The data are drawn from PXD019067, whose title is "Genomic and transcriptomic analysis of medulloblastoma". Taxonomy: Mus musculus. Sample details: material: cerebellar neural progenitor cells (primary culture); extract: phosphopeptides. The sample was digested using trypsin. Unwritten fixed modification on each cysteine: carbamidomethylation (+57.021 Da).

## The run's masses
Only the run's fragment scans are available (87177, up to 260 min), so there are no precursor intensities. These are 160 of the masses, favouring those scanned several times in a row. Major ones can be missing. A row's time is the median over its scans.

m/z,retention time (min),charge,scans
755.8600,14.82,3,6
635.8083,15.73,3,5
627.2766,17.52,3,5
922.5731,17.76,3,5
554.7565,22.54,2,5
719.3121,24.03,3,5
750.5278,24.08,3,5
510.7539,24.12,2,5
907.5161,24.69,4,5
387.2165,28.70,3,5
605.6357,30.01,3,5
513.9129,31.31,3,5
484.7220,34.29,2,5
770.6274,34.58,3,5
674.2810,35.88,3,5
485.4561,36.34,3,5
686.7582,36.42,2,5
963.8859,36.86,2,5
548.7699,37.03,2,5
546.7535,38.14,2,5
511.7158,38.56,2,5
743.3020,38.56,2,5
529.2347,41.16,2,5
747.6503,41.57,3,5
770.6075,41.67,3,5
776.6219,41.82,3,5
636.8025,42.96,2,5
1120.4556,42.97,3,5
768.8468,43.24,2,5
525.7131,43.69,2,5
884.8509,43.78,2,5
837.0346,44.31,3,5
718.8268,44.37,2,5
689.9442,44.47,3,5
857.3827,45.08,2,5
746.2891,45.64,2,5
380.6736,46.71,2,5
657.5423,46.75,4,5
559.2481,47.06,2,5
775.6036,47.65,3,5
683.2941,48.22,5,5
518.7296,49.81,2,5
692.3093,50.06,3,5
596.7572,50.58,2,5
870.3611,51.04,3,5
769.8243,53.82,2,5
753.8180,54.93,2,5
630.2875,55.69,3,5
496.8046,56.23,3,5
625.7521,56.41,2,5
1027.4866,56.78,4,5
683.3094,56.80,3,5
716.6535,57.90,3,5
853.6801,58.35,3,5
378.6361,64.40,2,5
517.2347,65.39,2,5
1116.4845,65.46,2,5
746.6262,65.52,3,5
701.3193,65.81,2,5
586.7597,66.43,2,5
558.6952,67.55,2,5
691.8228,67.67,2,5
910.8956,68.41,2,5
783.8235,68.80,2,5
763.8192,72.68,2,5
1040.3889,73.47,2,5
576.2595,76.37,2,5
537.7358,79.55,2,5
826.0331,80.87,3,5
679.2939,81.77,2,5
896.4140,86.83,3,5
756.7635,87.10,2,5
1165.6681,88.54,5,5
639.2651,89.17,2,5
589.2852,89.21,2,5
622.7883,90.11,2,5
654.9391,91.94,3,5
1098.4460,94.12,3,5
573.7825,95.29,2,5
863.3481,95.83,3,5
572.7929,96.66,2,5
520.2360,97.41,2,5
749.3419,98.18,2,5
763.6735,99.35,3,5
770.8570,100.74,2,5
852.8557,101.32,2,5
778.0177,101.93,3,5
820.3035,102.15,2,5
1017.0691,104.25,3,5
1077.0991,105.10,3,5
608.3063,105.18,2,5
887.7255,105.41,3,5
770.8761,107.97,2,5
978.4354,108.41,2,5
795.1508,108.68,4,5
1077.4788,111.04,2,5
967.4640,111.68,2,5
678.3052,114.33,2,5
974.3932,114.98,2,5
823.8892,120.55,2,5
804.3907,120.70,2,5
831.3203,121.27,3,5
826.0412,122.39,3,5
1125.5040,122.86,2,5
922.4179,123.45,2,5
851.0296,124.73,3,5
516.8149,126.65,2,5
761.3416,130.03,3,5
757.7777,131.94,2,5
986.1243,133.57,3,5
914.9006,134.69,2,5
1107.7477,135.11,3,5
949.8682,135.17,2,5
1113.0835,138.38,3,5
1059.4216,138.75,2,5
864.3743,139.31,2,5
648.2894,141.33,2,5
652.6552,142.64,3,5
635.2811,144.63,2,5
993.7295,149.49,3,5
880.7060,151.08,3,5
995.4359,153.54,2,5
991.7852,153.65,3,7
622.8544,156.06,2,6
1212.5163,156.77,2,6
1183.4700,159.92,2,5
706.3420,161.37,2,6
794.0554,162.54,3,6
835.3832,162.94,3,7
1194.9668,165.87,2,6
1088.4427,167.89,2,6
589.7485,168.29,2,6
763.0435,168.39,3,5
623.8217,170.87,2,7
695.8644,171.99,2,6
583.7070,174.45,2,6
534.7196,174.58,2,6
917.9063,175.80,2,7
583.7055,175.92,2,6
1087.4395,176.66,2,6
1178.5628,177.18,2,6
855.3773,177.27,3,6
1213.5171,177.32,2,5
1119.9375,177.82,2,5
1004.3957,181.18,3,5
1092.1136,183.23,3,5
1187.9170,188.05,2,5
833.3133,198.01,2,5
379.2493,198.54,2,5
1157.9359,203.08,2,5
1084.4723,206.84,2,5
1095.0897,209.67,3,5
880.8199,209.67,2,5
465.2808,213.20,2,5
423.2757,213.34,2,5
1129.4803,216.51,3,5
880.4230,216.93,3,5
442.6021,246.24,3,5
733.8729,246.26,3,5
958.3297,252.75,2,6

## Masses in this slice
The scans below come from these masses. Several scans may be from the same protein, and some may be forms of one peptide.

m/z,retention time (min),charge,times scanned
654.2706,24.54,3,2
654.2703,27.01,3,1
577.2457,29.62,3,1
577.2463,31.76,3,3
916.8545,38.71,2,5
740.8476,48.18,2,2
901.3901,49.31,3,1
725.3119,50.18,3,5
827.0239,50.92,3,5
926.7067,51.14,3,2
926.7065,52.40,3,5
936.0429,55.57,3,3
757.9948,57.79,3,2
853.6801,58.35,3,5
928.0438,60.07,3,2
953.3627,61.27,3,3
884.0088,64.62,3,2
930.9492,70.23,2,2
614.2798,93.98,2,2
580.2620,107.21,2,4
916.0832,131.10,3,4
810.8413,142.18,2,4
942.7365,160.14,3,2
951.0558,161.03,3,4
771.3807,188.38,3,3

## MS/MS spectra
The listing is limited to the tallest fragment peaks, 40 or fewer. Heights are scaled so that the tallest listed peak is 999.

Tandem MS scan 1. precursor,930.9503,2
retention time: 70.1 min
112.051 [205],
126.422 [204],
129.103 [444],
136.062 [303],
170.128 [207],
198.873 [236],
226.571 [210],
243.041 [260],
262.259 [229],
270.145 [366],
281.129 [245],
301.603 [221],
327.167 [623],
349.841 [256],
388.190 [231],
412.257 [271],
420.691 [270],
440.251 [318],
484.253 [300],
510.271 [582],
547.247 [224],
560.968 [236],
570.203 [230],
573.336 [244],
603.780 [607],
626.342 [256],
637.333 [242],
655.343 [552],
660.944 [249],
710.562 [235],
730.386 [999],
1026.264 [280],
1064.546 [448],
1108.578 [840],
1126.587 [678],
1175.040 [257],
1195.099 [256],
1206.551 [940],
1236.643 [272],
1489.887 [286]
Explained peaks: y7 at 730.386, y11 at 1206.551, y11-H3PO4 at 1108.578, b4 at 327.167, y11++ at 603.780, b7 at 655.343, b3 at 270.145, b5 at 440.251, y12-H3PO4 at 1236.643, a5 at 412.257, b7-H2O at 637.333
Best candidate: PATGISQPPTT[Phospho]PTGQATR [75%] / PATGISQPPT[Phospho]TPTGQATR [15%]
Same sequence; the site is what is uncertain.

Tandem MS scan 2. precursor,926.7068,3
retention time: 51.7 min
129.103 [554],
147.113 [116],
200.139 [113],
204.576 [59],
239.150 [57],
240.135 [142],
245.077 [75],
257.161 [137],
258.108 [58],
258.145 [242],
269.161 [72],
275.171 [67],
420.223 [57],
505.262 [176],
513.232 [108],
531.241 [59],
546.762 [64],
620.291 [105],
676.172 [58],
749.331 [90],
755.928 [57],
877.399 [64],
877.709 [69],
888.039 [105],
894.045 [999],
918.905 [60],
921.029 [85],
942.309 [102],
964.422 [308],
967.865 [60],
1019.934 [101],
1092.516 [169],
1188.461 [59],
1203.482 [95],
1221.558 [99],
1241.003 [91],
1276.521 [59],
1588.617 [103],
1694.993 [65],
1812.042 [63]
Explained peaks: precursor-H3PO4+++ at 894.045, y1-H2O at 129.103, y8 at 964.422, y2-NH3 at 258.145, y4 at 505.262, y9 at 1092.516, y2-H2O at 257.161, y1 at 147.113, b2 at 200.139, b5-H3PO4 at 513.232, y5 at 620.291, b14-H3PO4 at 1588.617, b8 at 942.309, y17++ at 1019.934, y10 at 1221.558, b21-H3PO4++ at 1203.482, y21-H3PO4++ at 1241.003, y6 at 749.331, precursor-NH3+++ at 921.029, internal ED at 245.077, b3-H3PO4 at 269.161, y2 at 275.171, y9++ at 546.762, y15++ at 918.905, y22-H3PO4++ at 1276.521, internal QE at 258.108
Best candidate: KAS[Phospho]EDESDLEDEEEKSQEDTEQK [80%] / KASEDES[Phospho]DLEDEEEKSQEDTEQK [15%]
Same sequence; the site is what is uncertain.

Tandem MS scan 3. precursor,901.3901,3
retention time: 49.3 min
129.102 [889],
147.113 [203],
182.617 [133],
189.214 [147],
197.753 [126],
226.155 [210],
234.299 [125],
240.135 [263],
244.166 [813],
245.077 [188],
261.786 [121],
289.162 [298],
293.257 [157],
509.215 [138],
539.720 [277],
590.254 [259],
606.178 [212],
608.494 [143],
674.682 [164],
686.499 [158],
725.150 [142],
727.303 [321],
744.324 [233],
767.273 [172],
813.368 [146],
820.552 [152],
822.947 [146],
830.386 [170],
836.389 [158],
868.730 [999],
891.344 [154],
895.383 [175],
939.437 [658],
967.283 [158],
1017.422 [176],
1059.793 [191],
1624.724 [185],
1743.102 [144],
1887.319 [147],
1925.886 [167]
Explained peaks: precursor-H3PO4+++ at 868.730, y20++ at 939.437, b7-H3PO4 at 727.303, y3 at 289.162, b9++ at 539.720, internal PAA at 240.135, y6 at 590.254, y18 at 1624.724, y11 at 1017.422, precursor-H2O+++ at 895.383, y11++ at 509.215
Best candidate: DGAERES[Phospho]PRPPAAAEAPAGSDGEDGGR [60%]

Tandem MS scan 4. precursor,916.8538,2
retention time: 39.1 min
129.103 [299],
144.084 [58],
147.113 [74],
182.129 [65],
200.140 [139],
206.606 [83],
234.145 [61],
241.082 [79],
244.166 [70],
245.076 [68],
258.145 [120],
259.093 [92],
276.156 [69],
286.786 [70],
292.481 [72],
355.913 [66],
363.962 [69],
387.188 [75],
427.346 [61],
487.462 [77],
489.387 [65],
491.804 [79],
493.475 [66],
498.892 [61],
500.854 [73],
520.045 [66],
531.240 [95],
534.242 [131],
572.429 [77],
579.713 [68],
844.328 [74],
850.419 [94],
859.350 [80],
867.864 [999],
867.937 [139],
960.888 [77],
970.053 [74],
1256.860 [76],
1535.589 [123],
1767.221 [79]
Explained peaks: precursor-H3PO4++ at 867.864, y1-H2O at 129.103, b2 at 200.140, y4 at 534.242, y13-H3PO4 at 1535.589, y2-H2O at 258.145, b5 at 531.240, internal EE at 259.093, internal EE-H2O at 241.082, y3-H2O at 387.188, y1 at 147.113, b8-H3PO4 at 844.328, y2 at 276.156, internal ED at 245.076, b2-H2O at 182.129
Best candidate: KASEDES[Phospho]DLEDEEEK [90%]

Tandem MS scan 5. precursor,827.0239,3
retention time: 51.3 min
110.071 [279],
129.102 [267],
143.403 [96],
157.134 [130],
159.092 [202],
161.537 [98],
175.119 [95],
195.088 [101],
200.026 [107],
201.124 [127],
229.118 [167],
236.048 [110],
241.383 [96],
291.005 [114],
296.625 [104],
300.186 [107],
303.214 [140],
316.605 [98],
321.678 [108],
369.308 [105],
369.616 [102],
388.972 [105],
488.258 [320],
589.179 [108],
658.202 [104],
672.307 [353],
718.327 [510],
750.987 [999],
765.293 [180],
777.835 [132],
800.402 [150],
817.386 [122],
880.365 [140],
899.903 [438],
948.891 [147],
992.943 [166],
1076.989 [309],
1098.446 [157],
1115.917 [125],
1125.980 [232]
Explained peaks: y21+++ at 750.987, y18-H3PO4++ at 899.903, y8-H3PO4 at 672.307, y6 at 488.258, y21-H3PO4++ at 1076.989, immonium H at 110.071, y21++ at 1125.980, immonium W at 159.092, b2 at 229.118, y19-H3PO4++ at 992.943, y9-H3PO4 at 800.402, y18++ at 948.891, y17++ at 880.365, a2 at 201.124, y1 at 175.119
Best candidate: VEPAWHDQDETSSVKS[Phospho]DGAGGAR [90%]

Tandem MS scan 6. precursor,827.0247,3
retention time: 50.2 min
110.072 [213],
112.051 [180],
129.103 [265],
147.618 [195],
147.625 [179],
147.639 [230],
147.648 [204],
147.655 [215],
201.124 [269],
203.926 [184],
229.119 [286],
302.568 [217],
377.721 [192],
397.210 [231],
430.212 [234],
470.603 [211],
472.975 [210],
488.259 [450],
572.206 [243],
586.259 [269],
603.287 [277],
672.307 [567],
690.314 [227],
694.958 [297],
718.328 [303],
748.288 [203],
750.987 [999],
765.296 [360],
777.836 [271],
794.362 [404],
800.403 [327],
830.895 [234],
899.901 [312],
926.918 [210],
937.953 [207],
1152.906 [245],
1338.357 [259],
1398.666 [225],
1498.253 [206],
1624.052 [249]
Same precursor as scan 5. Shared peaks include scan 5's b2, y6 and y21+++.
Explained peaks: y21+++ at 750.987, y8-H3PO4 at 672.307, y6 at 488.259, precursor-H3PO4+++ at 794.362, y9-H3PO4 at 800.403, y18-H3PO4++ at 899.901, b2 at 229.119, y7 at 603.287, a2 at 201.124, y12++ at 586.259, b4 at 397.210, immonium H at 110.072
Best candidate: VEPAWHDQDETSSVKS[Phospho]DGAGGAR [70%] / VEPAWHDQDETSS[Phospho]VKSDGAGGAR [10%] / VEPAWHDQDETS[Phospho]SVKSDGAGGAR [5%]
Same sequence; the site is what is uncertain.

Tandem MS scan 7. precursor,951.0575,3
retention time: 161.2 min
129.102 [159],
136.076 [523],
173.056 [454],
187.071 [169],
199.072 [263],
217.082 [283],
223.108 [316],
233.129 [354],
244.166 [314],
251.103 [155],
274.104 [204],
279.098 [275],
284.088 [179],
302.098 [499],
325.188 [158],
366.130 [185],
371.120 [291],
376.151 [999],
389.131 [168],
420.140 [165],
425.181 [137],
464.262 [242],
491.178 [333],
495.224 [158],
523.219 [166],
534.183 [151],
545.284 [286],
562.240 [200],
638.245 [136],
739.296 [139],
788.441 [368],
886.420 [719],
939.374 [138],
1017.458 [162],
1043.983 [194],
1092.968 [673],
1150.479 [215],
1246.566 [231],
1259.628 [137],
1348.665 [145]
Explained peaks: internal YDP at 376.151, y7 at 886.420, y18++ at 1092.968, immonium Y at 136.076, b3 at 302.098, b2 at 173.056, y7-H3PO4 at 788.441, internal DPYD at 491.178, internal SY-CO at 223.108, y2 at 244.166, b4-H2O at 371.120, internal ES at 217.082, internal YD at 279.098, internal ES-H2O at 199.072, y4-H3PO4 at 464.262, y10 at 1246.566, y19++ at 1150.479, a3 at 274.104, y4 at 562.240, y18-H3PO4++ at 1043.983, internal SYD at 366.130, b3-H2O at 284.088, internal GE at 187.071, b4 at 389.131, internal PYDF at 523.219, y8 at 1017.458, y1-H2O at 129.102, internal PQV at 325.188, internal SY at 251.103, b5-H2O at 534.183, y12-H3PO4 at 1348.665, internal PYDFSE at 739.296, y3 at 425.181
Best candidate: DGESYDPYDFSEAETQMPQVHT[Phospho]PK [99%]

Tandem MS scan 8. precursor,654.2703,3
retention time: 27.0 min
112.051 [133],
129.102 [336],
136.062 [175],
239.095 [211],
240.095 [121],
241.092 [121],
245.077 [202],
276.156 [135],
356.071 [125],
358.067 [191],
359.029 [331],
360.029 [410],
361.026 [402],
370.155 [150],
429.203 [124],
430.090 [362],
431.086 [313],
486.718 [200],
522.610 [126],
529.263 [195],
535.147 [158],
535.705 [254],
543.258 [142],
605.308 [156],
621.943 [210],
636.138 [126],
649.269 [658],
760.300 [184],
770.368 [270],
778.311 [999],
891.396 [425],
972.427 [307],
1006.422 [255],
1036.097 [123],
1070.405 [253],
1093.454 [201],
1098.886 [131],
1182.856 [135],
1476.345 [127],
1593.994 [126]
Explained peaks: y6 at 778.311, y5 at 649.269, y7 at 891.396, b2++ at 129.102, b9-H3PO4 at 972.427, b7-H3PO4 at 770.368, y8 at 1006.422, b9++ at 535.705, b9 at 1070.405, internal ED at 245.077, y9 at 1093.454, b9-H3PO4++ at 486.718, y6-H2O at 760.300, b6++ at 370.155, b10-H3PO4++ at 543.258, y2 at 276.156, b8-H3PO4++ at 429.203
Best candidate: KKAS[Phospho]EDESDLEDEEEK [99%]

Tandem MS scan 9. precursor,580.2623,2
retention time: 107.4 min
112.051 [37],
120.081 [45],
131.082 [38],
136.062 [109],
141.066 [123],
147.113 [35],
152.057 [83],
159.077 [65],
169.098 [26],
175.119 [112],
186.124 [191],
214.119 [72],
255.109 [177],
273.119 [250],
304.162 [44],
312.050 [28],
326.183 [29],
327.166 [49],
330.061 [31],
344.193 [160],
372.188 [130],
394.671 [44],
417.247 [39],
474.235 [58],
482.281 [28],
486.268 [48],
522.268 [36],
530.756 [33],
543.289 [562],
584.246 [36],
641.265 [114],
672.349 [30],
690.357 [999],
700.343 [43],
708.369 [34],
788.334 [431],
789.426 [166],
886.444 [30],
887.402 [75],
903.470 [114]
Explained peaks: y6-H3PO4 at 690.357, y5-H3PO4 at 543.289, y6 at 788.334, b3 at 273.119, internal NV-CO at 186.124, b3-H2O at 255.109, y7-H3PO4 at 789.426, a4 at 344.193, b4 at 372.188, b2-H2O at 141.066, y5 at 641.265, y8-H3PO4 at 903.470, y1 at 175.119, y7 at 887.402, internal NV at 214.119, b2 at 159.077, y4-H3PO4 at 486.268, immonium F at 120.081, y6++ at 394.671, y2 at 304.162, y3 at 417.247, a2 at 131.082, y4 at 584.246
Best candidate: GTNVFGS[Phospho]LER [99%]

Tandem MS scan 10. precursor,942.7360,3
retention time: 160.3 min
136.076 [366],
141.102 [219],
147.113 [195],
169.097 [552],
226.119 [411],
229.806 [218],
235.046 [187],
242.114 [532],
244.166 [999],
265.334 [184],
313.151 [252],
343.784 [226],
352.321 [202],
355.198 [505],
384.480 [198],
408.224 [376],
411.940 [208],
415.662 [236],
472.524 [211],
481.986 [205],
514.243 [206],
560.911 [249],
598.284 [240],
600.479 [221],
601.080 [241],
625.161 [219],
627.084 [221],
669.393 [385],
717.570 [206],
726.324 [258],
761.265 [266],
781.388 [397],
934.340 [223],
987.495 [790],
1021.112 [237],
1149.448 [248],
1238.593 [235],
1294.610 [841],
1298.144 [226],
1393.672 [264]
Explained peaks: y2 at 244.166, y12 at 1294.610, y9 at 987.495, internal PA at 169.097, b3-H3PO4 at 242.114, b4-H3PO4 at 355.198, internal PQ at 226.119, y15++ at 781.388, y6 at 669.393, immonium Y at 136.076, y13 at 1393.672, internal PQS at 313.151, internal PA-CO at 141.102, y1 at 147.113
Best candidate: TAS[Phospho]ISSS[Phospho]PSEGTPAVGSYGCTPQSLPK [20%] / T[Phospho]ASISSS[Phospho]PSEGTPAVGSYGCTPQSLPK [15%] / TASISSS[Phospho]PSEGT[Phospho]PAVGSYGCTPQSLPK [10%] / TASISSS[Phospho]PS[Phospho]EGTPAVGSYGCTPQSLPK [5%]
Same sequence; the site is what is uncertain.

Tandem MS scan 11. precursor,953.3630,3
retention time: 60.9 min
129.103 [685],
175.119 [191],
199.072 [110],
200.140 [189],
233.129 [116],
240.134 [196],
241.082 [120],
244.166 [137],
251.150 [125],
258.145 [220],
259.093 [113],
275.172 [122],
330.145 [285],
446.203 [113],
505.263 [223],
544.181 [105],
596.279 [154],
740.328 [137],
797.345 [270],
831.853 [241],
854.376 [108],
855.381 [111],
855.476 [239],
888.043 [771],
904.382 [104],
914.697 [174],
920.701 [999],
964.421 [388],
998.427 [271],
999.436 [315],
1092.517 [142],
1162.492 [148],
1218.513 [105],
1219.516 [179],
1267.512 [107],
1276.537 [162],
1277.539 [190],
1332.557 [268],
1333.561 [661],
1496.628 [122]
Explained peaks: precursor-H3PO4+++ at 920.701, y1-H2O at 129.103, y8 at 964.421, y4 at 505.263, y2-NH3 at 258.145, b2 at 200.140, y9 at 1092.517, y12++ at 740.328, y2 at 275.172
Best candidate: KAS[Phospho]EDES[Phospho]DLEDEEEKSQEDTEQK [90%]

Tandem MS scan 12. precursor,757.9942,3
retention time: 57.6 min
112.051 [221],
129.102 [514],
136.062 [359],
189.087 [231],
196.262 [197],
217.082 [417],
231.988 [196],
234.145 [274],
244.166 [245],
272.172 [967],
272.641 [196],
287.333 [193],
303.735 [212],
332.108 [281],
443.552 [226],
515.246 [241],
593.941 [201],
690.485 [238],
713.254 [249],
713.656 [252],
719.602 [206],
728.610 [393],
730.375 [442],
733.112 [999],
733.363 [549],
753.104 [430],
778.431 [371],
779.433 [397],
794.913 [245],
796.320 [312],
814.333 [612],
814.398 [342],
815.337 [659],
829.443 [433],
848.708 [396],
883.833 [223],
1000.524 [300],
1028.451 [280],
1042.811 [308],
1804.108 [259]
Explained peaks: y2 at 272.172, y6 at 730.375, y7 at 829.443, b2 at 217.082, y14-H3PO4++ at 814.398, b3 at 332.108, y17++ at 1028.451, a2 at 189.087
Best candidate: TDDSQETQDS[Phospho]QKVELSEPR [65%] / TDDSQET[Phospho]QDSQKVELSEPR [25%]
Same sequence; the site is what is uncertain.

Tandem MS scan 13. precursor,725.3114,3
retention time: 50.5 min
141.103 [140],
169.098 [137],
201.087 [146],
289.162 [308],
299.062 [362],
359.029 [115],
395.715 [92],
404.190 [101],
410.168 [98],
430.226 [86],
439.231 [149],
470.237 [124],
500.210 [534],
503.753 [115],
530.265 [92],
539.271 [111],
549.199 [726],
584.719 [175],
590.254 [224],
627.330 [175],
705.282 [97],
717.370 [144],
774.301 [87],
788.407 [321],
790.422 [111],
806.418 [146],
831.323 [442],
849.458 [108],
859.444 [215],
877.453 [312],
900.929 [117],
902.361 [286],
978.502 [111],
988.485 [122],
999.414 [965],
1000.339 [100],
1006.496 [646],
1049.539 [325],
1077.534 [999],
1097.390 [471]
Explained peaks: b11 at 1077.534, y11-H3PO4 at 999.414, y11++ at 549.199, b10 at 1006.496, y11-H3PO4++ at 500.210, y11 at 1097.390, y9-H3PO4 at 831.323, a11 at 1049.539, b8-H2O at 788.407, b9 at 877.453, y3 at 289.162, y10-H3PO4 at 902.361, y6 at 590.254, b9-H2O at 859.444, y12++ at 584.719, b9++ at 439.231, b8 at 806.418, internal AE at 201.087, b7-H2O at 717.370, internal PA-CO at 141.103, internal PA at 169.098, b4 at 470.237, b10-H2O at 988.485, b10++ at 503.753, a10 at 978.502, b11++ at 539.271, a9 at 849.458, y4 at 404.190, y10 at 1000.339, y7 at 705.282, b11-H2O++ at 530.265, y8-H3PO4 at 774.301, b9-H2O++ at 430.226
Best candidate: ESPRPPAAAEAPAGS[Phospho]DGEDGGR [99%]

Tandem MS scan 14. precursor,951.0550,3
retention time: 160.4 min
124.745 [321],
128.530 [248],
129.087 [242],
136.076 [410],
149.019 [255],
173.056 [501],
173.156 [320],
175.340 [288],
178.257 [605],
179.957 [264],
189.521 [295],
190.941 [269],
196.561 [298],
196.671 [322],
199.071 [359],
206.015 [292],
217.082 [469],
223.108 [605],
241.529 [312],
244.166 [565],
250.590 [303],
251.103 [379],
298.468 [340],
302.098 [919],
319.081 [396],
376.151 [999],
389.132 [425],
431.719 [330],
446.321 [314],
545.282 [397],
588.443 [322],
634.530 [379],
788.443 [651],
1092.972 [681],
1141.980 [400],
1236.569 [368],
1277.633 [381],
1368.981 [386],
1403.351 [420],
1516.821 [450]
The same precursor as scan 7. The peaks in common include scan 7's b2, b3, b4, y2 and y18++.
Explained peaks: internal YDP at 376.151, b3 at 302.098, y18++ at 1092.972, y7-H3PO4 at 788.443, y2 at 244.166, b2 at 173.056, b4 at 389.132, immonium Y at 136.076, y19-NH3++ at 1141.980, y11-H3PO4 at 1277.633
Best candidate: DGESYDPYDFSEAETQMPQVHT[Phospho]PK [90%]

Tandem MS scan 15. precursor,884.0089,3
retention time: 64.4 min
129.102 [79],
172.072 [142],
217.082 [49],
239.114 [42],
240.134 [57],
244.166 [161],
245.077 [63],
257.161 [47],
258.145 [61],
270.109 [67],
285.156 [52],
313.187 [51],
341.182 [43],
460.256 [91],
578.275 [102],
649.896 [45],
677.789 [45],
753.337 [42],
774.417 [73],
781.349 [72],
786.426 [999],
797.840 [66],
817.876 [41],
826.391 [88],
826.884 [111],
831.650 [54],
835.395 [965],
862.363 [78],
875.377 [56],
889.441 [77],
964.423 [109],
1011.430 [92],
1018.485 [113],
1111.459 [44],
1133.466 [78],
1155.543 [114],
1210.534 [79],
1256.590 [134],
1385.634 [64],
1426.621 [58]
Explained peaks: y8 at 964.423, y1-H2O at 129.102, y14++ at 862.363, b3-H2O at 270.109, y13++ at 797.840, y2-NH3 at 258.145, y2-H2O at 257.161
Best candidate: ASEDES[Phospho]DLEDEEEKSQEDTEQK [35%] / AS[Phospho]EDESDLEDEEEKSQEDTEQK [25%]
Same sequence; the site is what is uncertain.

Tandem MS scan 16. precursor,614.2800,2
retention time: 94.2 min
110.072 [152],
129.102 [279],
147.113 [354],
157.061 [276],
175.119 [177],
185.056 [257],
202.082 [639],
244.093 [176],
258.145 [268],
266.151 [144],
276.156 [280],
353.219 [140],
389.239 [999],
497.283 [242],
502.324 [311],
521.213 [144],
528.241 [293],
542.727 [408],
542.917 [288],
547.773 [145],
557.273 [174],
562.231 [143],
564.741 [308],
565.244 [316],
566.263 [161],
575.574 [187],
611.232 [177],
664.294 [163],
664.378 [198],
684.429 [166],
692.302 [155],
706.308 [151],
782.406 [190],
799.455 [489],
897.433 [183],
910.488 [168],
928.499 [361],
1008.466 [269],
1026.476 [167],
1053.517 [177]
Explained peaks: y3 at 389.239, b2 at 202.082, y7-H3PO4 at 799.455, y8-H3PO4 at 928.499, y1 at 147.113, y4 at 502.324, y2 at 276.156, y1-H2O at 129.102, y8-H2O at 1008.466, y2-H2O at 258.145, b2-NH3 at 185.056, y6 at 782.406, y7 at 897.433, internal NE at 244.093, y8 at 1026.476, y6-H3PO4 at 684.429
Best candidate: SNEDS[Phospho]LILEK [99%]

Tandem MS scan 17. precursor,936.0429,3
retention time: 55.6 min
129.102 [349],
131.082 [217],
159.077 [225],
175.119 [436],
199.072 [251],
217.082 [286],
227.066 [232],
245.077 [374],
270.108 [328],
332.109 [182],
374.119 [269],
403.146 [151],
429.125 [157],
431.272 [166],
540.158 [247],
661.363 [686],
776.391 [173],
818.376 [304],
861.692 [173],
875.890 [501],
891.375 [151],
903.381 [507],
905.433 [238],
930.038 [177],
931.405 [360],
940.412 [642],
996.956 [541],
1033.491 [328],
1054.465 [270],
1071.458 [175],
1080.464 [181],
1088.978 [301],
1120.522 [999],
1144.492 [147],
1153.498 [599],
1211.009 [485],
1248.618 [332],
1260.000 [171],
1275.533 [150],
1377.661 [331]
Explained peaks: y9 at 1120.522, y5 at 661.363, y15++ at 940.412, y19-H3PO4++ at 1153.498, y16++ at 996.956, precursor-H3PO4+++ at 903.381, y14++ at 875.890, y20-H3PO4++ at 1211.009, y1 at 175.119, internal ED at 245.077, y15-H2O++ at 931.405, y10 at 1248.618, y11 at 1377.661, b3-H2O at 270.108, y8 at 1033.491, y13++ at 818.376, y18-H3PO4++ at 1088.978, internal SE at 217.082, y17++ at 1054.465, internal EDE at 374.119, internal SE-H2O at 199.072, y7 at 905.433, internal ED-H2O at 227.066, b2 at 159.077, a2 at 131.082, internal SED at 332.109, precursor-H2O+++ at 930.038, y6 at 776.391, y20++ at 1260.000, y3 at 431.272, b4 at 403.146, y21-H3PO4++ at 1275.533
Best candidate: ASEDES[Phospho]DLEDEEEKSQEDTEQKR [99%]

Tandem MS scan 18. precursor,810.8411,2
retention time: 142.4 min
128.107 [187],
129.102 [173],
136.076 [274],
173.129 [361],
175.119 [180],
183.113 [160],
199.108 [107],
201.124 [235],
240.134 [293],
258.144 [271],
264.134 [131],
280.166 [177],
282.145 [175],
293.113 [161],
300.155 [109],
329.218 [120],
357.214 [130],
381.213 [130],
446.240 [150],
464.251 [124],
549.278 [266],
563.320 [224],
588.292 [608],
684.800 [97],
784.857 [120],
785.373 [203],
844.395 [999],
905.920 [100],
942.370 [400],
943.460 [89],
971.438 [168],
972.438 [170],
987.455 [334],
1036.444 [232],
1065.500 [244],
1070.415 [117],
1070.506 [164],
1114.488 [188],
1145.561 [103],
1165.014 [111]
Explained peaks: y7-H3PO4 at 844.395, y7 at 942.370, immonium Y at 136.076, y4 at 549.278, y1 at 175.119, b3-H3PO4 at 280.166, internal PTT-H2O at 282.145, b2-H3PO4 at 183.113, b4-H3PO4 at 381.213, internal PTT at 300.155, y10-H3PO4 at 1145.561, y8-H3PO4 at 943.460
Best candidate: S[Phospho]LPTTVPES[Phospho]PNYR [90%]

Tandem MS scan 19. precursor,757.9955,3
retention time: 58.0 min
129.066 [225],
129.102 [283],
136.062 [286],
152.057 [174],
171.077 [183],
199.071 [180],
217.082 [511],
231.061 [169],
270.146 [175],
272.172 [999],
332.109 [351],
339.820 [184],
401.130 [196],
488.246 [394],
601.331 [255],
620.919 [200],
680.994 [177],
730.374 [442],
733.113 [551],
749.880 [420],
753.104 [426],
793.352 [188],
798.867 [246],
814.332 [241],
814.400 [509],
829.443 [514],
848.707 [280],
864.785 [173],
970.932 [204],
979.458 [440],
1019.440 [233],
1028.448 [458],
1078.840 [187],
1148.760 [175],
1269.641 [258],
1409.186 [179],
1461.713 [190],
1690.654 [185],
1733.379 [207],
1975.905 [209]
Explained peaks: y2 at 272.172, y7 at 829.443, b2 at 217.082, y14-H3PO4++ at 814.400, y17++ at 1028.448, y6 at 730.374, y17-H3PO4++ at 979.458, y13-H3PO4++ at 749.880, y4 at 488.246, b3 at 332.109, y11-H3PO4 at 1269.641, y5 at 601.331, y13++ at 798.867, y17-H2O++ at 1019.440, y16++ at 970.932, b4-H2O at 401.130, b2-H2O at 199.071, internal DD at 231.061
Best candidate: TDDSQETQDS[Phospho]QKVELSEPR [90%] / TDDSQET[Phospho]QDSQKVELSEPR [10%]
Same sequence; the site is what is uncertain.

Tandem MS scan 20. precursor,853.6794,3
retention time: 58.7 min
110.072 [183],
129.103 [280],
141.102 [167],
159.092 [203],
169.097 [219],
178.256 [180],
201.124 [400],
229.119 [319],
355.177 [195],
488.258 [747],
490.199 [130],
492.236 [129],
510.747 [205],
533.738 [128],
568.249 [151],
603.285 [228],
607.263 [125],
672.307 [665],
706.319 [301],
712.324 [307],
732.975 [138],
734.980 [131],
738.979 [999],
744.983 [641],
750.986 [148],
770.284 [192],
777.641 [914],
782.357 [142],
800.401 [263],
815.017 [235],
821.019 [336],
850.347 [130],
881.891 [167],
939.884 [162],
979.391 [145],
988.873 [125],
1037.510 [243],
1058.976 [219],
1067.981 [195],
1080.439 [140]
Against scan 5, this peptide measures about 79.97 Da heavier. Shared peaks include scan 5's b2 and y6. Moved by the same mass, divided by the ion's charge: scan 5's y18++ to 988.873, y21+++ to 777.641.
Explained peaks: y21+++ at 777.641, y6 at 488.258, y8-H3PO4 at 672.307, a2 at 201.124, precursor-H3PO4+++ at 821.019, b2 at 229.119, y9-H3PO4 at 800.401, y7 at 603.285, immonium W at 159.092, internal PAW at 355.177, y8 at 770.284, immonium H at 110.072, y18-H3PO4++ at 939.884, internal PAWH at 492.236, y11-H3PO4++ at 533.738, internal PAWHD at 607.263, y18++ at 988.873
Best candidate: VEPAWHDQDETSS[Phospho]VKS[Phospho]DGAGGAR [65%] / VEPAWHDQDETS[Phospho]SVKS[Phospho]DGAGGAR [15%] / VEPAWHDQDET[Phospho]SSVKS[Phospho]DGAGGAR [10%]
Same sequence; the site is what is uncertain.

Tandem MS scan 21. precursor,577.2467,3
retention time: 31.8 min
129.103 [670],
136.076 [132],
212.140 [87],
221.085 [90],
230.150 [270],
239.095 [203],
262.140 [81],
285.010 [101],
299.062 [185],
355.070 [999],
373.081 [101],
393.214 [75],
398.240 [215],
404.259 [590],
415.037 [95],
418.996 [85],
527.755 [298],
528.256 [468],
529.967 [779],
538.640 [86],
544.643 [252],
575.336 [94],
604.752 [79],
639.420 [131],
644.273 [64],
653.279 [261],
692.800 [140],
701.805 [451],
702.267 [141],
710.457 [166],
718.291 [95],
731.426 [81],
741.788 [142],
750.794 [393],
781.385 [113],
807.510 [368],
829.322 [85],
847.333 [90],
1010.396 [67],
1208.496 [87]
Explained peaks: y1-H2O at 129.103, y12-H3PO4++ at 701.805, y12++ at 750.794, b2 at 230.150, y11-H3PO4++ at 653.279, y12-H2O++ at 741.788, y11++ at 702.267, immonium Y at 136.076, y6-H3PO4 at 718.291, y7-H3PO4 at 847.333, y10-H3PO4 at 1208.496, b2-H2O at 212.140, y2 at 262.140, y10-H3PO4++ at 604.752, b7++ at 393.214, y8-H3PO4 at 1010.396
Best candidate: TKPPPTYES[Phospho]EEEDK [98%]

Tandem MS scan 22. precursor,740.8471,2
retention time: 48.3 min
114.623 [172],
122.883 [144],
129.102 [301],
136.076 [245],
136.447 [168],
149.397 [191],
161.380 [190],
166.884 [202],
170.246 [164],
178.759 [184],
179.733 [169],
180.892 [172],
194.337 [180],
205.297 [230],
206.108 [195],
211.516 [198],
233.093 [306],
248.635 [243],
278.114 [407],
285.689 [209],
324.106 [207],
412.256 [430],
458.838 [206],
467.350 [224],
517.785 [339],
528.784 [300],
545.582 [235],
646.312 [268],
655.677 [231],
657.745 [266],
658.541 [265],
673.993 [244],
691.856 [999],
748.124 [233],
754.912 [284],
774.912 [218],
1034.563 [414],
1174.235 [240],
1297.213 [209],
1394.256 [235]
Explained peaks: none made
Best candidate: unassigned

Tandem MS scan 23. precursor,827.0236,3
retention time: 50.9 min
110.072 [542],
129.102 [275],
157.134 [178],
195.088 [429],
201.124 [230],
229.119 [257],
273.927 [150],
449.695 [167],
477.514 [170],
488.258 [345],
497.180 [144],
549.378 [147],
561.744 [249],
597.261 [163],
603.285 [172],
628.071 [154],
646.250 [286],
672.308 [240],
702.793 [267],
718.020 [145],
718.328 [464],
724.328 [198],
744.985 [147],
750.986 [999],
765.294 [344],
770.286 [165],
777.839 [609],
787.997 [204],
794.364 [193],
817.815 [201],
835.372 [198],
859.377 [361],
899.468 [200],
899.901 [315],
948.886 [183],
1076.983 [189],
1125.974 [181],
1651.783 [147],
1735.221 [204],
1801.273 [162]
Same precursor as scan 5 and at about the same time. Recurring here: scan 5's b2, y6, y18++, y21++ and y21+++.
Explained peaks: y21+++ at 750.986, immonium H at 110.072, y6 at 488.258, y18-H3PO4++ at 899.901, b2 at 229.119, y8-H3PO4 at 672.308, a2 at 201.124, y10-H3PO4 at 899.468, b7 at 835.372, precursor-H3PO4+++ at 794.364, y21-H3PO4++ at 1076.983, y18++ at 948.886, y21++ at 1125.974, y7 at 603.285, y9++ at 449.695, y8 at 770.286
Best candidate: VEPAWHDQDETSSVKS[Phospho]DGAGGAR [90%]

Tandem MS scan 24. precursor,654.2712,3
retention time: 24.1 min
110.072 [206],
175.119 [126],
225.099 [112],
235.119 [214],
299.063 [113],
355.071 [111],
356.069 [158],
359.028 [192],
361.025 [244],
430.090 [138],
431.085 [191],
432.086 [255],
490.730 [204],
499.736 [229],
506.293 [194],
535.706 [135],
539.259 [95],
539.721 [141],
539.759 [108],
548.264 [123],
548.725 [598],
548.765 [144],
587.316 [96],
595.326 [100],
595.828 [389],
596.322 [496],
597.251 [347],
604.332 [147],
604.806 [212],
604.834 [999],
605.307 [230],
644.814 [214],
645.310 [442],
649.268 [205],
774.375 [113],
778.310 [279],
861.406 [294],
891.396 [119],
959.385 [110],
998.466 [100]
Explained peaks: y6 at 778.310, y5 at 649.268, b9++ at 535.706, y7 at 891.396
Best candidate: KKAS[Phospho]EDESDLEDEEEK [30%] / KKASEDES[Phospho]DLEDEEEK [30%]
Same sequence; the site is what is uncertain.

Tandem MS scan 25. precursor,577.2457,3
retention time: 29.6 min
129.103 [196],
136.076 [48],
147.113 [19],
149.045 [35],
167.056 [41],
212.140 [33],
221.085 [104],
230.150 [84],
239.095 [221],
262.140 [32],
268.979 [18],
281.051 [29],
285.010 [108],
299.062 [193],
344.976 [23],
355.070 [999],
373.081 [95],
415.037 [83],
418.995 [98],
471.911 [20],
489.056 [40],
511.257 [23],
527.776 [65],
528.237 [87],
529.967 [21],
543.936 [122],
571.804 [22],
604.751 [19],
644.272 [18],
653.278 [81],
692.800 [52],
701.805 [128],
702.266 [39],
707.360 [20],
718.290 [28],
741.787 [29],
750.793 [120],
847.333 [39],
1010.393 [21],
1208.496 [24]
Same precursor as scan 21, but 2 min earlier. Recurring here: scan 21's b2, y2, y11++ and y12++.
Explained peaks: y1-H2O at 129.103, y12-H3PO4++ at 701.805, y12++ at 750.793, b2 at 230.150, y11-H3PO4++ at 653.278, immonium Y at 136.076, y7-H3PO4 at 847.333, y11++ at 702.266, b2-H2O at 212.140, y2 at 262.140, y12-H2O++ at 741.787, y6-H3PO4 at 718.290, y10-H3PO4 at 1208.496, y8-H3PO4 at 1010.393, y10-H3PO4++ at 604.751, y1 at 147.113
Best candidate: TKPPPTYES[Phospho]EEEDK [95%]

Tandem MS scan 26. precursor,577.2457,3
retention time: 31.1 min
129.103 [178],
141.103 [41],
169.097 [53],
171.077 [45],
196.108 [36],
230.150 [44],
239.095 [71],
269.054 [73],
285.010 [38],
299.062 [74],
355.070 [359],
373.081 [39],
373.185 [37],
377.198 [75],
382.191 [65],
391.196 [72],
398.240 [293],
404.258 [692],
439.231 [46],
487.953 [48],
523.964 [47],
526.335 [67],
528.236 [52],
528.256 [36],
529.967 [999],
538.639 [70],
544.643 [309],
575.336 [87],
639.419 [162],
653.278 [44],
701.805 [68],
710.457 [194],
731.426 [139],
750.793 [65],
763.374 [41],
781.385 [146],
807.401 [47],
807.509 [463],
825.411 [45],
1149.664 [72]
Explained peaks: y1-H2O at 129.103, y12-H3PO4++ at 701.805, y12++ at 750.793, y11-H3PO4++ at 653.278, b2 at 230.150
Best candidate: TKPPPTYES[Phospho]EEEDK [50%] / TKPPPT[Phospho]YESEEEDK [5%]
Same sequence; the site is what is uncertain.

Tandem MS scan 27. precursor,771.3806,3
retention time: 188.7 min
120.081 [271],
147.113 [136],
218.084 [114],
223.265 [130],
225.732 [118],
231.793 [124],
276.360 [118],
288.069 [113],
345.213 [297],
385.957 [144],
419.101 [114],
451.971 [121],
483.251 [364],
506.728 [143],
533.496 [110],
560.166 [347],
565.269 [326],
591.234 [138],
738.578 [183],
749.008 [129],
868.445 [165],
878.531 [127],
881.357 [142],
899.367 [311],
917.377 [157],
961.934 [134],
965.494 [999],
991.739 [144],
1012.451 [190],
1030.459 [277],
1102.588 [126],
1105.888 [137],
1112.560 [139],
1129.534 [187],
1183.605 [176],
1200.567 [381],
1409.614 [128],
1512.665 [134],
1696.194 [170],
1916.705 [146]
Explained peaks: y9 at 965.494, b10 at 1200.567, y9++ at 483.251, b9++ at 565.269, b7-H2O at 899.367, y3 at 345.213, b8 at 1030.459, immonium F at 120.081, b8-H2O at 1012.451, b9 at 1129.534, y11 at 1183.605, y8 at 868.445, b7 at 917.377, b8-H2O++ at 506.728, y10 at 1112.560, y1 at 147.113
Best candidate: RY[Phospho]SDLTTLVAFPSSSVYPTK [75%] / RYS[Phospho]DLTTLVAFPSSSVYPTK [10%]
Same sequence; the site is what is uncertain.

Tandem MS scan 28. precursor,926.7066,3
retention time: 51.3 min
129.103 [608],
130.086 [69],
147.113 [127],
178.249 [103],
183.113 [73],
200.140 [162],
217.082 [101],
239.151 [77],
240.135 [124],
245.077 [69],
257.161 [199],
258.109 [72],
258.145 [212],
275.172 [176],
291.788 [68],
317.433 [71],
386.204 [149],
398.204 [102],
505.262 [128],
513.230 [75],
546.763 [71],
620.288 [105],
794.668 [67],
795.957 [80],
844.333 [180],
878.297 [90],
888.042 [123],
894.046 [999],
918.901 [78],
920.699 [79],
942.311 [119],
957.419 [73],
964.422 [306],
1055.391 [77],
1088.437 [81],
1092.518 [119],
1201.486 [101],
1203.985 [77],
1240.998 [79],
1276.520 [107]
Relative to scan 11, this peptide measures about 79.97 Da lighter. Shared peaks include scan 11's b2, y2, y4, y8 and y9.
Explained peaks: precursor-H3PO4+++ at 894.046, y1-H2O at 129.103, y8 at 964.422, y2-NH3 at 258.145, y2-H2O at 257.161, b8-H3PO4 at 844.333, y2 at 275.172, b2 at 200.140, y3-H2O at 386.204, y4 at 505.262, y1 at 147.113, b8 at 942.311, y9 at 1092.518, y22-H3PO4++ at 1276.520, y5 at 620.288, b4-H3PO4 at 398.204, b11-H3PO4 at 1201.486, internal ES at 217.082, b19-H3PO4++ at 1088.437, precursor-H2O+++ at 920.699, y21-H3PO4++ at 1240.998, y15++ at 918.901, b9 at 1055.391, b5-H3PO4 at 513.230, b9-H3PO4 at 957.419, b2-NH3 at 183.113, internal QE at 258.109, y9++ at 546.763, y1-NH3 at 130.086, internal ED at 245.077
Best candidate: KAS[Phospho]EDESDLEDEEEKSQEDTEQK [85%] / KASEDES[Phospho]DLEDEEEKSQEDTEQK [10%]
Same sequence; the site is what is uncertain.

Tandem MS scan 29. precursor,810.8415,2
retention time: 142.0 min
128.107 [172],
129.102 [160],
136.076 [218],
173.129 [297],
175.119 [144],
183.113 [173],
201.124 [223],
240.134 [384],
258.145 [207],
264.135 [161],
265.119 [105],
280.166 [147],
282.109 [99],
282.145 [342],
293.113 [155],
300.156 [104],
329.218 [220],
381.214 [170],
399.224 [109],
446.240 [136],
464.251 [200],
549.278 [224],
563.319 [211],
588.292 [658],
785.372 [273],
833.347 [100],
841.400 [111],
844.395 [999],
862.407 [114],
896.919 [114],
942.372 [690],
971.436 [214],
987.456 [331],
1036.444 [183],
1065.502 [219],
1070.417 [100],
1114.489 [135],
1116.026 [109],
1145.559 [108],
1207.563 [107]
Same precursor as scan 18 and at about the same time. Recurring here: scan 18's y1, y4 and y7.
Explained peaks: y7-H3PO4 at 844.395, y7 at 942.372, internal PTT-H2O at 282.145, y4 at 549.278, immonium Y at 136.076, b2-H3PO4 at 183.113, b4-H3PO4 at 381.214, b3-H3PO4 at 280.166, y1 at 175.119, internal PTTV at 399.224, y10-H3PO4 at 1145.559, internal PTT at 300.156
Best candidate: S[Phospho]LPTTVPES[Phospho]PNYR [60%] / SLPTT[Phospho]VPES[Phospho]PNYR [35%]
Same sequence; the site is what is uncertain.

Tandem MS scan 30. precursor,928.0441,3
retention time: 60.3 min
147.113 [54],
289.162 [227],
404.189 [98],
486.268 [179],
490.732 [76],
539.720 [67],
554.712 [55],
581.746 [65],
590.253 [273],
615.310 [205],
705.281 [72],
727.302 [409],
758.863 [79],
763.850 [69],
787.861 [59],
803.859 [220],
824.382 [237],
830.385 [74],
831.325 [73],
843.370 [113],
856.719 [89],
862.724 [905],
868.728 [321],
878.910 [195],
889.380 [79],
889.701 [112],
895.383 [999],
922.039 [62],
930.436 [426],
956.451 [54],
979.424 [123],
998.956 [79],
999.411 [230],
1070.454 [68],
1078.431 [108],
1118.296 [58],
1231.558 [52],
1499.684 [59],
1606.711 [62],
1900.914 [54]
Compared with scan 13, this peptide measures about 608.20 Da heavier. The peaks in common include that scan's y3, y4, y6 and y7. Shifted by that mass, divided by the ion's charge: scan 13's b4 to 1078.431 (b9 here), b11++ to 843.370 (b16++ here).
Explained peaks: precursor-H3PO4+++ at 895.383, y20-H3PO4++ at 930.436, b7-H3PO4 at 727.302, y6 at 590.253, y11-H3PO4 at 999.411, y3 at 289.162, y18-H3PO4++ at 803.859, y20++ at 979.424, b16++ at 843.370, y26+++ at 889.701, b9 at 1078.431, y4 at 404.189, b15-H3PO4++ at 758.863, b9-H3PO4++ at 490.732, y9-H3PO4 at 831.325, y7 at 705.281, y12-H3PO4 at 1070.454, b9++ at 539.720, y18-H3PO4 at 1606.711, precursor-H2O+++ at 922.039
Best candidate: DGAERES[Phospho]PRPPAAAEAPAGS[Phospho]DGEDGGR [90%]

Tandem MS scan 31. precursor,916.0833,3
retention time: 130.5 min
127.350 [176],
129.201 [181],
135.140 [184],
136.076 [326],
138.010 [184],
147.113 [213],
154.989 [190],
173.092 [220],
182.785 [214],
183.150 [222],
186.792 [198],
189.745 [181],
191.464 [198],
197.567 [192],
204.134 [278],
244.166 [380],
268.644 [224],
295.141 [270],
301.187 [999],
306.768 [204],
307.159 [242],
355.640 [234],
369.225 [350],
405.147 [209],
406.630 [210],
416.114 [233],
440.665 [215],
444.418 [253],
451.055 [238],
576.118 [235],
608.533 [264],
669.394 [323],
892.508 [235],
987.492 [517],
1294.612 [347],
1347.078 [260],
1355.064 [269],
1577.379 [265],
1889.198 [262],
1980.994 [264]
Explained peaks: y9 at 987.492, y2 at 244.166, y12 at 1294.612, immonium Y at 136.076, y6 at 669.394, b2 at 173.092, y1 at 147.113
Best candidate: TASISSS[Phospho]PSEGTPAVGSYGCTPQSLPK [20%] / TASISSSPSEGT[Phospho]PAVGSYGCTPQSLPK [15%] / TASIS[Phospho]SSPSEGTPAVGSYGCTPQSLPK [10%] / TAS[Phospho]ISSSPSEGTPAVGSYGCTPQSLPK [5%]
Same sequence; the site is what is uncertain.

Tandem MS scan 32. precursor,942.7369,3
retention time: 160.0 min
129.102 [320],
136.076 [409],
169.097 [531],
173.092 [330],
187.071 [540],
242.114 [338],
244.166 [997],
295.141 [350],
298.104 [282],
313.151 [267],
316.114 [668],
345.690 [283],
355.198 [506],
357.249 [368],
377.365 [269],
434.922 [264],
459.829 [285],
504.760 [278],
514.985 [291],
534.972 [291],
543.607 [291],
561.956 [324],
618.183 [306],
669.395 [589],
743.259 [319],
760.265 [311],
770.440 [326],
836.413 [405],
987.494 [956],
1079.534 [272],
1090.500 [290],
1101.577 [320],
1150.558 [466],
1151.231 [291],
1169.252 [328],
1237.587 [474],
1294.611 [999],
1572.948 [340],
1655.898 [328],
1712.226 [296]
Explained peaks: y12 at 1294.611, y2 at 244.166, y9 at 987.494, y6 at 669.395, internal EG at 187.071, internal PA at 169.097, b4-H2O at 355.198, y11 at 1237.587, y10 at 1150.558, immonium Y at 136.076, y3 at 357.249, internal PQS-H2O at 295.141, b3-H2O at 242.114, b2 at 173.092, y7 at 770.440, y1-H2O at 129.102, internal PQS at 313.151
Best candidate: TASISSS[Phospho]PSEGT[Phospho]PAVGSYGCTPQSLPK [25%] / TAS[Phospho]ISSS[Phospho]PSEGTPAVGSYGCTPQSLPK [15%] / TAS[Phospho]ISSSPSEGT[Phospho]PAVGSYGCTPQSLPK [10%] / TASISS[Phospho]S[Phospho]PSEGTPAVGSYGCTPQSLPK [5%]
Same sequence; the site is what is uncertain.

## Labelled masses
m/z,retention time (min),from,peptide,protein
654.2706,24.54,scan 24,KKAS[Phospho]EDESDLEDEEEK (only a guess),"Mcm3, if the peptide is right"
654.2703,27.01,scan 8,KKAS[Phospho]EDESDLEDEEEK,Mcm3
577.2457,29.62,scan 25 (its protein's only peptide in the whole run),TKPPPTYES[Phospho]EEEDK,Brd4 (rests on one peptide)
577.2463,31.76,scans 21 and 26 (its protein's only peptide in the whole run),TKPPPTYES[Phospho]EEEDK,Brd4 (rests on one peptide)
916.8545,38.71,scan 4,KASEDES[Phospho]DLEDEEEK,Mcm3
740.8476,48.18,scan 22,unknown,-
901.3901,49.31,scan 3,DGAERES[Phospho]PRPPAAAEAPAGSDGEDGGR (uncertain),"Larp1, if the peptide is right"
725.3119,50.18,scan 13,ESPRPPAAAEAPAGS[Phospho]DGEDGGR,Larp1
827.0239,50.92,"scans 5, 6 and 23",VEPAWHDQDETSSVKS[Phospho]DGAGGAR,Larp1
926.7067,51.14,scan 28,KAS[Phospho]EDESDLEDEEEKSQEDTEQK (site uncertain),Mcm3
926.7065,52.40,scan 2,KAS[Phospho]EDESDLEDEEEKSQEDTEQK (site uncertain),Mcm3
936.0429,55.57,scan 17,ASEDES[Phospho]DLEDEEEKSQEDTEQKR,Mcm3
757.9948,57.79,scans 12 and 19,TDDSQETQDS[Phospho]QKVELSEPR (site uncertain),Mcm3
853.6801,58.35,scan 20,VEPAWHDQDETSS[Phospho]VKS[Phospho]DGAGGAR (site uncertain),Larp1
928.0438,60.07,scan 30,DGAERES[Phospho]PRPPAAAEAPAGS[Phospho]DGEDGGR,Larp1
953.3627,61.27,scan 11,KAS[Phospho]EDES[Phospho]DLEDEEEKSQEDTEQK,Mcm3
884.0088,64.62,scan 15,ASEDES[Phospho]DLEDEEEKSQEDTEQK (only a guess),"Mcm3, if the peptide is right"
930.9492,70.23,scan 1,PATGISQPPTT[Phospho]PTGQATR (site uncertain),Larp1
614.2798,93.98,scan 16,SNEDS[Phospho]LILEK,Phf14
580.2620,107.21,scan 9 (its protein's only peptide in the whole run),GTNVFGS[Phospho]LER,Melk (rests on one peptide)
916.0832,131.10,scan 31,TASISSS[Phospho]PSEGTPAVGSYGCTPQSLPK (only a guess),"Larp1, if the peptide is right"
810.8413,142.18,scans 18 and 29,S[Phospho]LPTTVPES[Phospho]PNYR,Larp1
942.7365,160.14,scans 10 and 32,TASISSS[Phospho]PSEGT[Phospho]PAVGSYGCTPQSLPK (only a guess),"Larp1, if the peptide is right"
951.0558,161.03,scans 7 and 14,DGESYDPYDFSEAETQMPQVHT[Phospho]PK,Mcm3
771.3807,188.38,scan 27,RY[Phospho]SDLTTLVAFPSSSVYPTK (site uncertain),Mcm3

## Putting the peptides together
- Scans 1, 5, 6, 13, 18, 20, 23, 29 and 30: 5 peptides of La-related protein 1 (Larp1, Q6ZQ58). These scans cover residues 62-88, 287-309, 743-755 and 1038-1055 of its 1072 residues. Scans 3, 10, 31 and 32 may belong here too.
- Scans 2, 4, 7, 8, 11, 12, 14, 17, 19, 27 and 28: 7 peptides of DNA replication licensing factor MCM3 (Mcm3, P25206). These scans cover residues 158-177, 665-689, 698-721 and 729-747 of its 812 residues. Scans 15 and 24 may belong here too.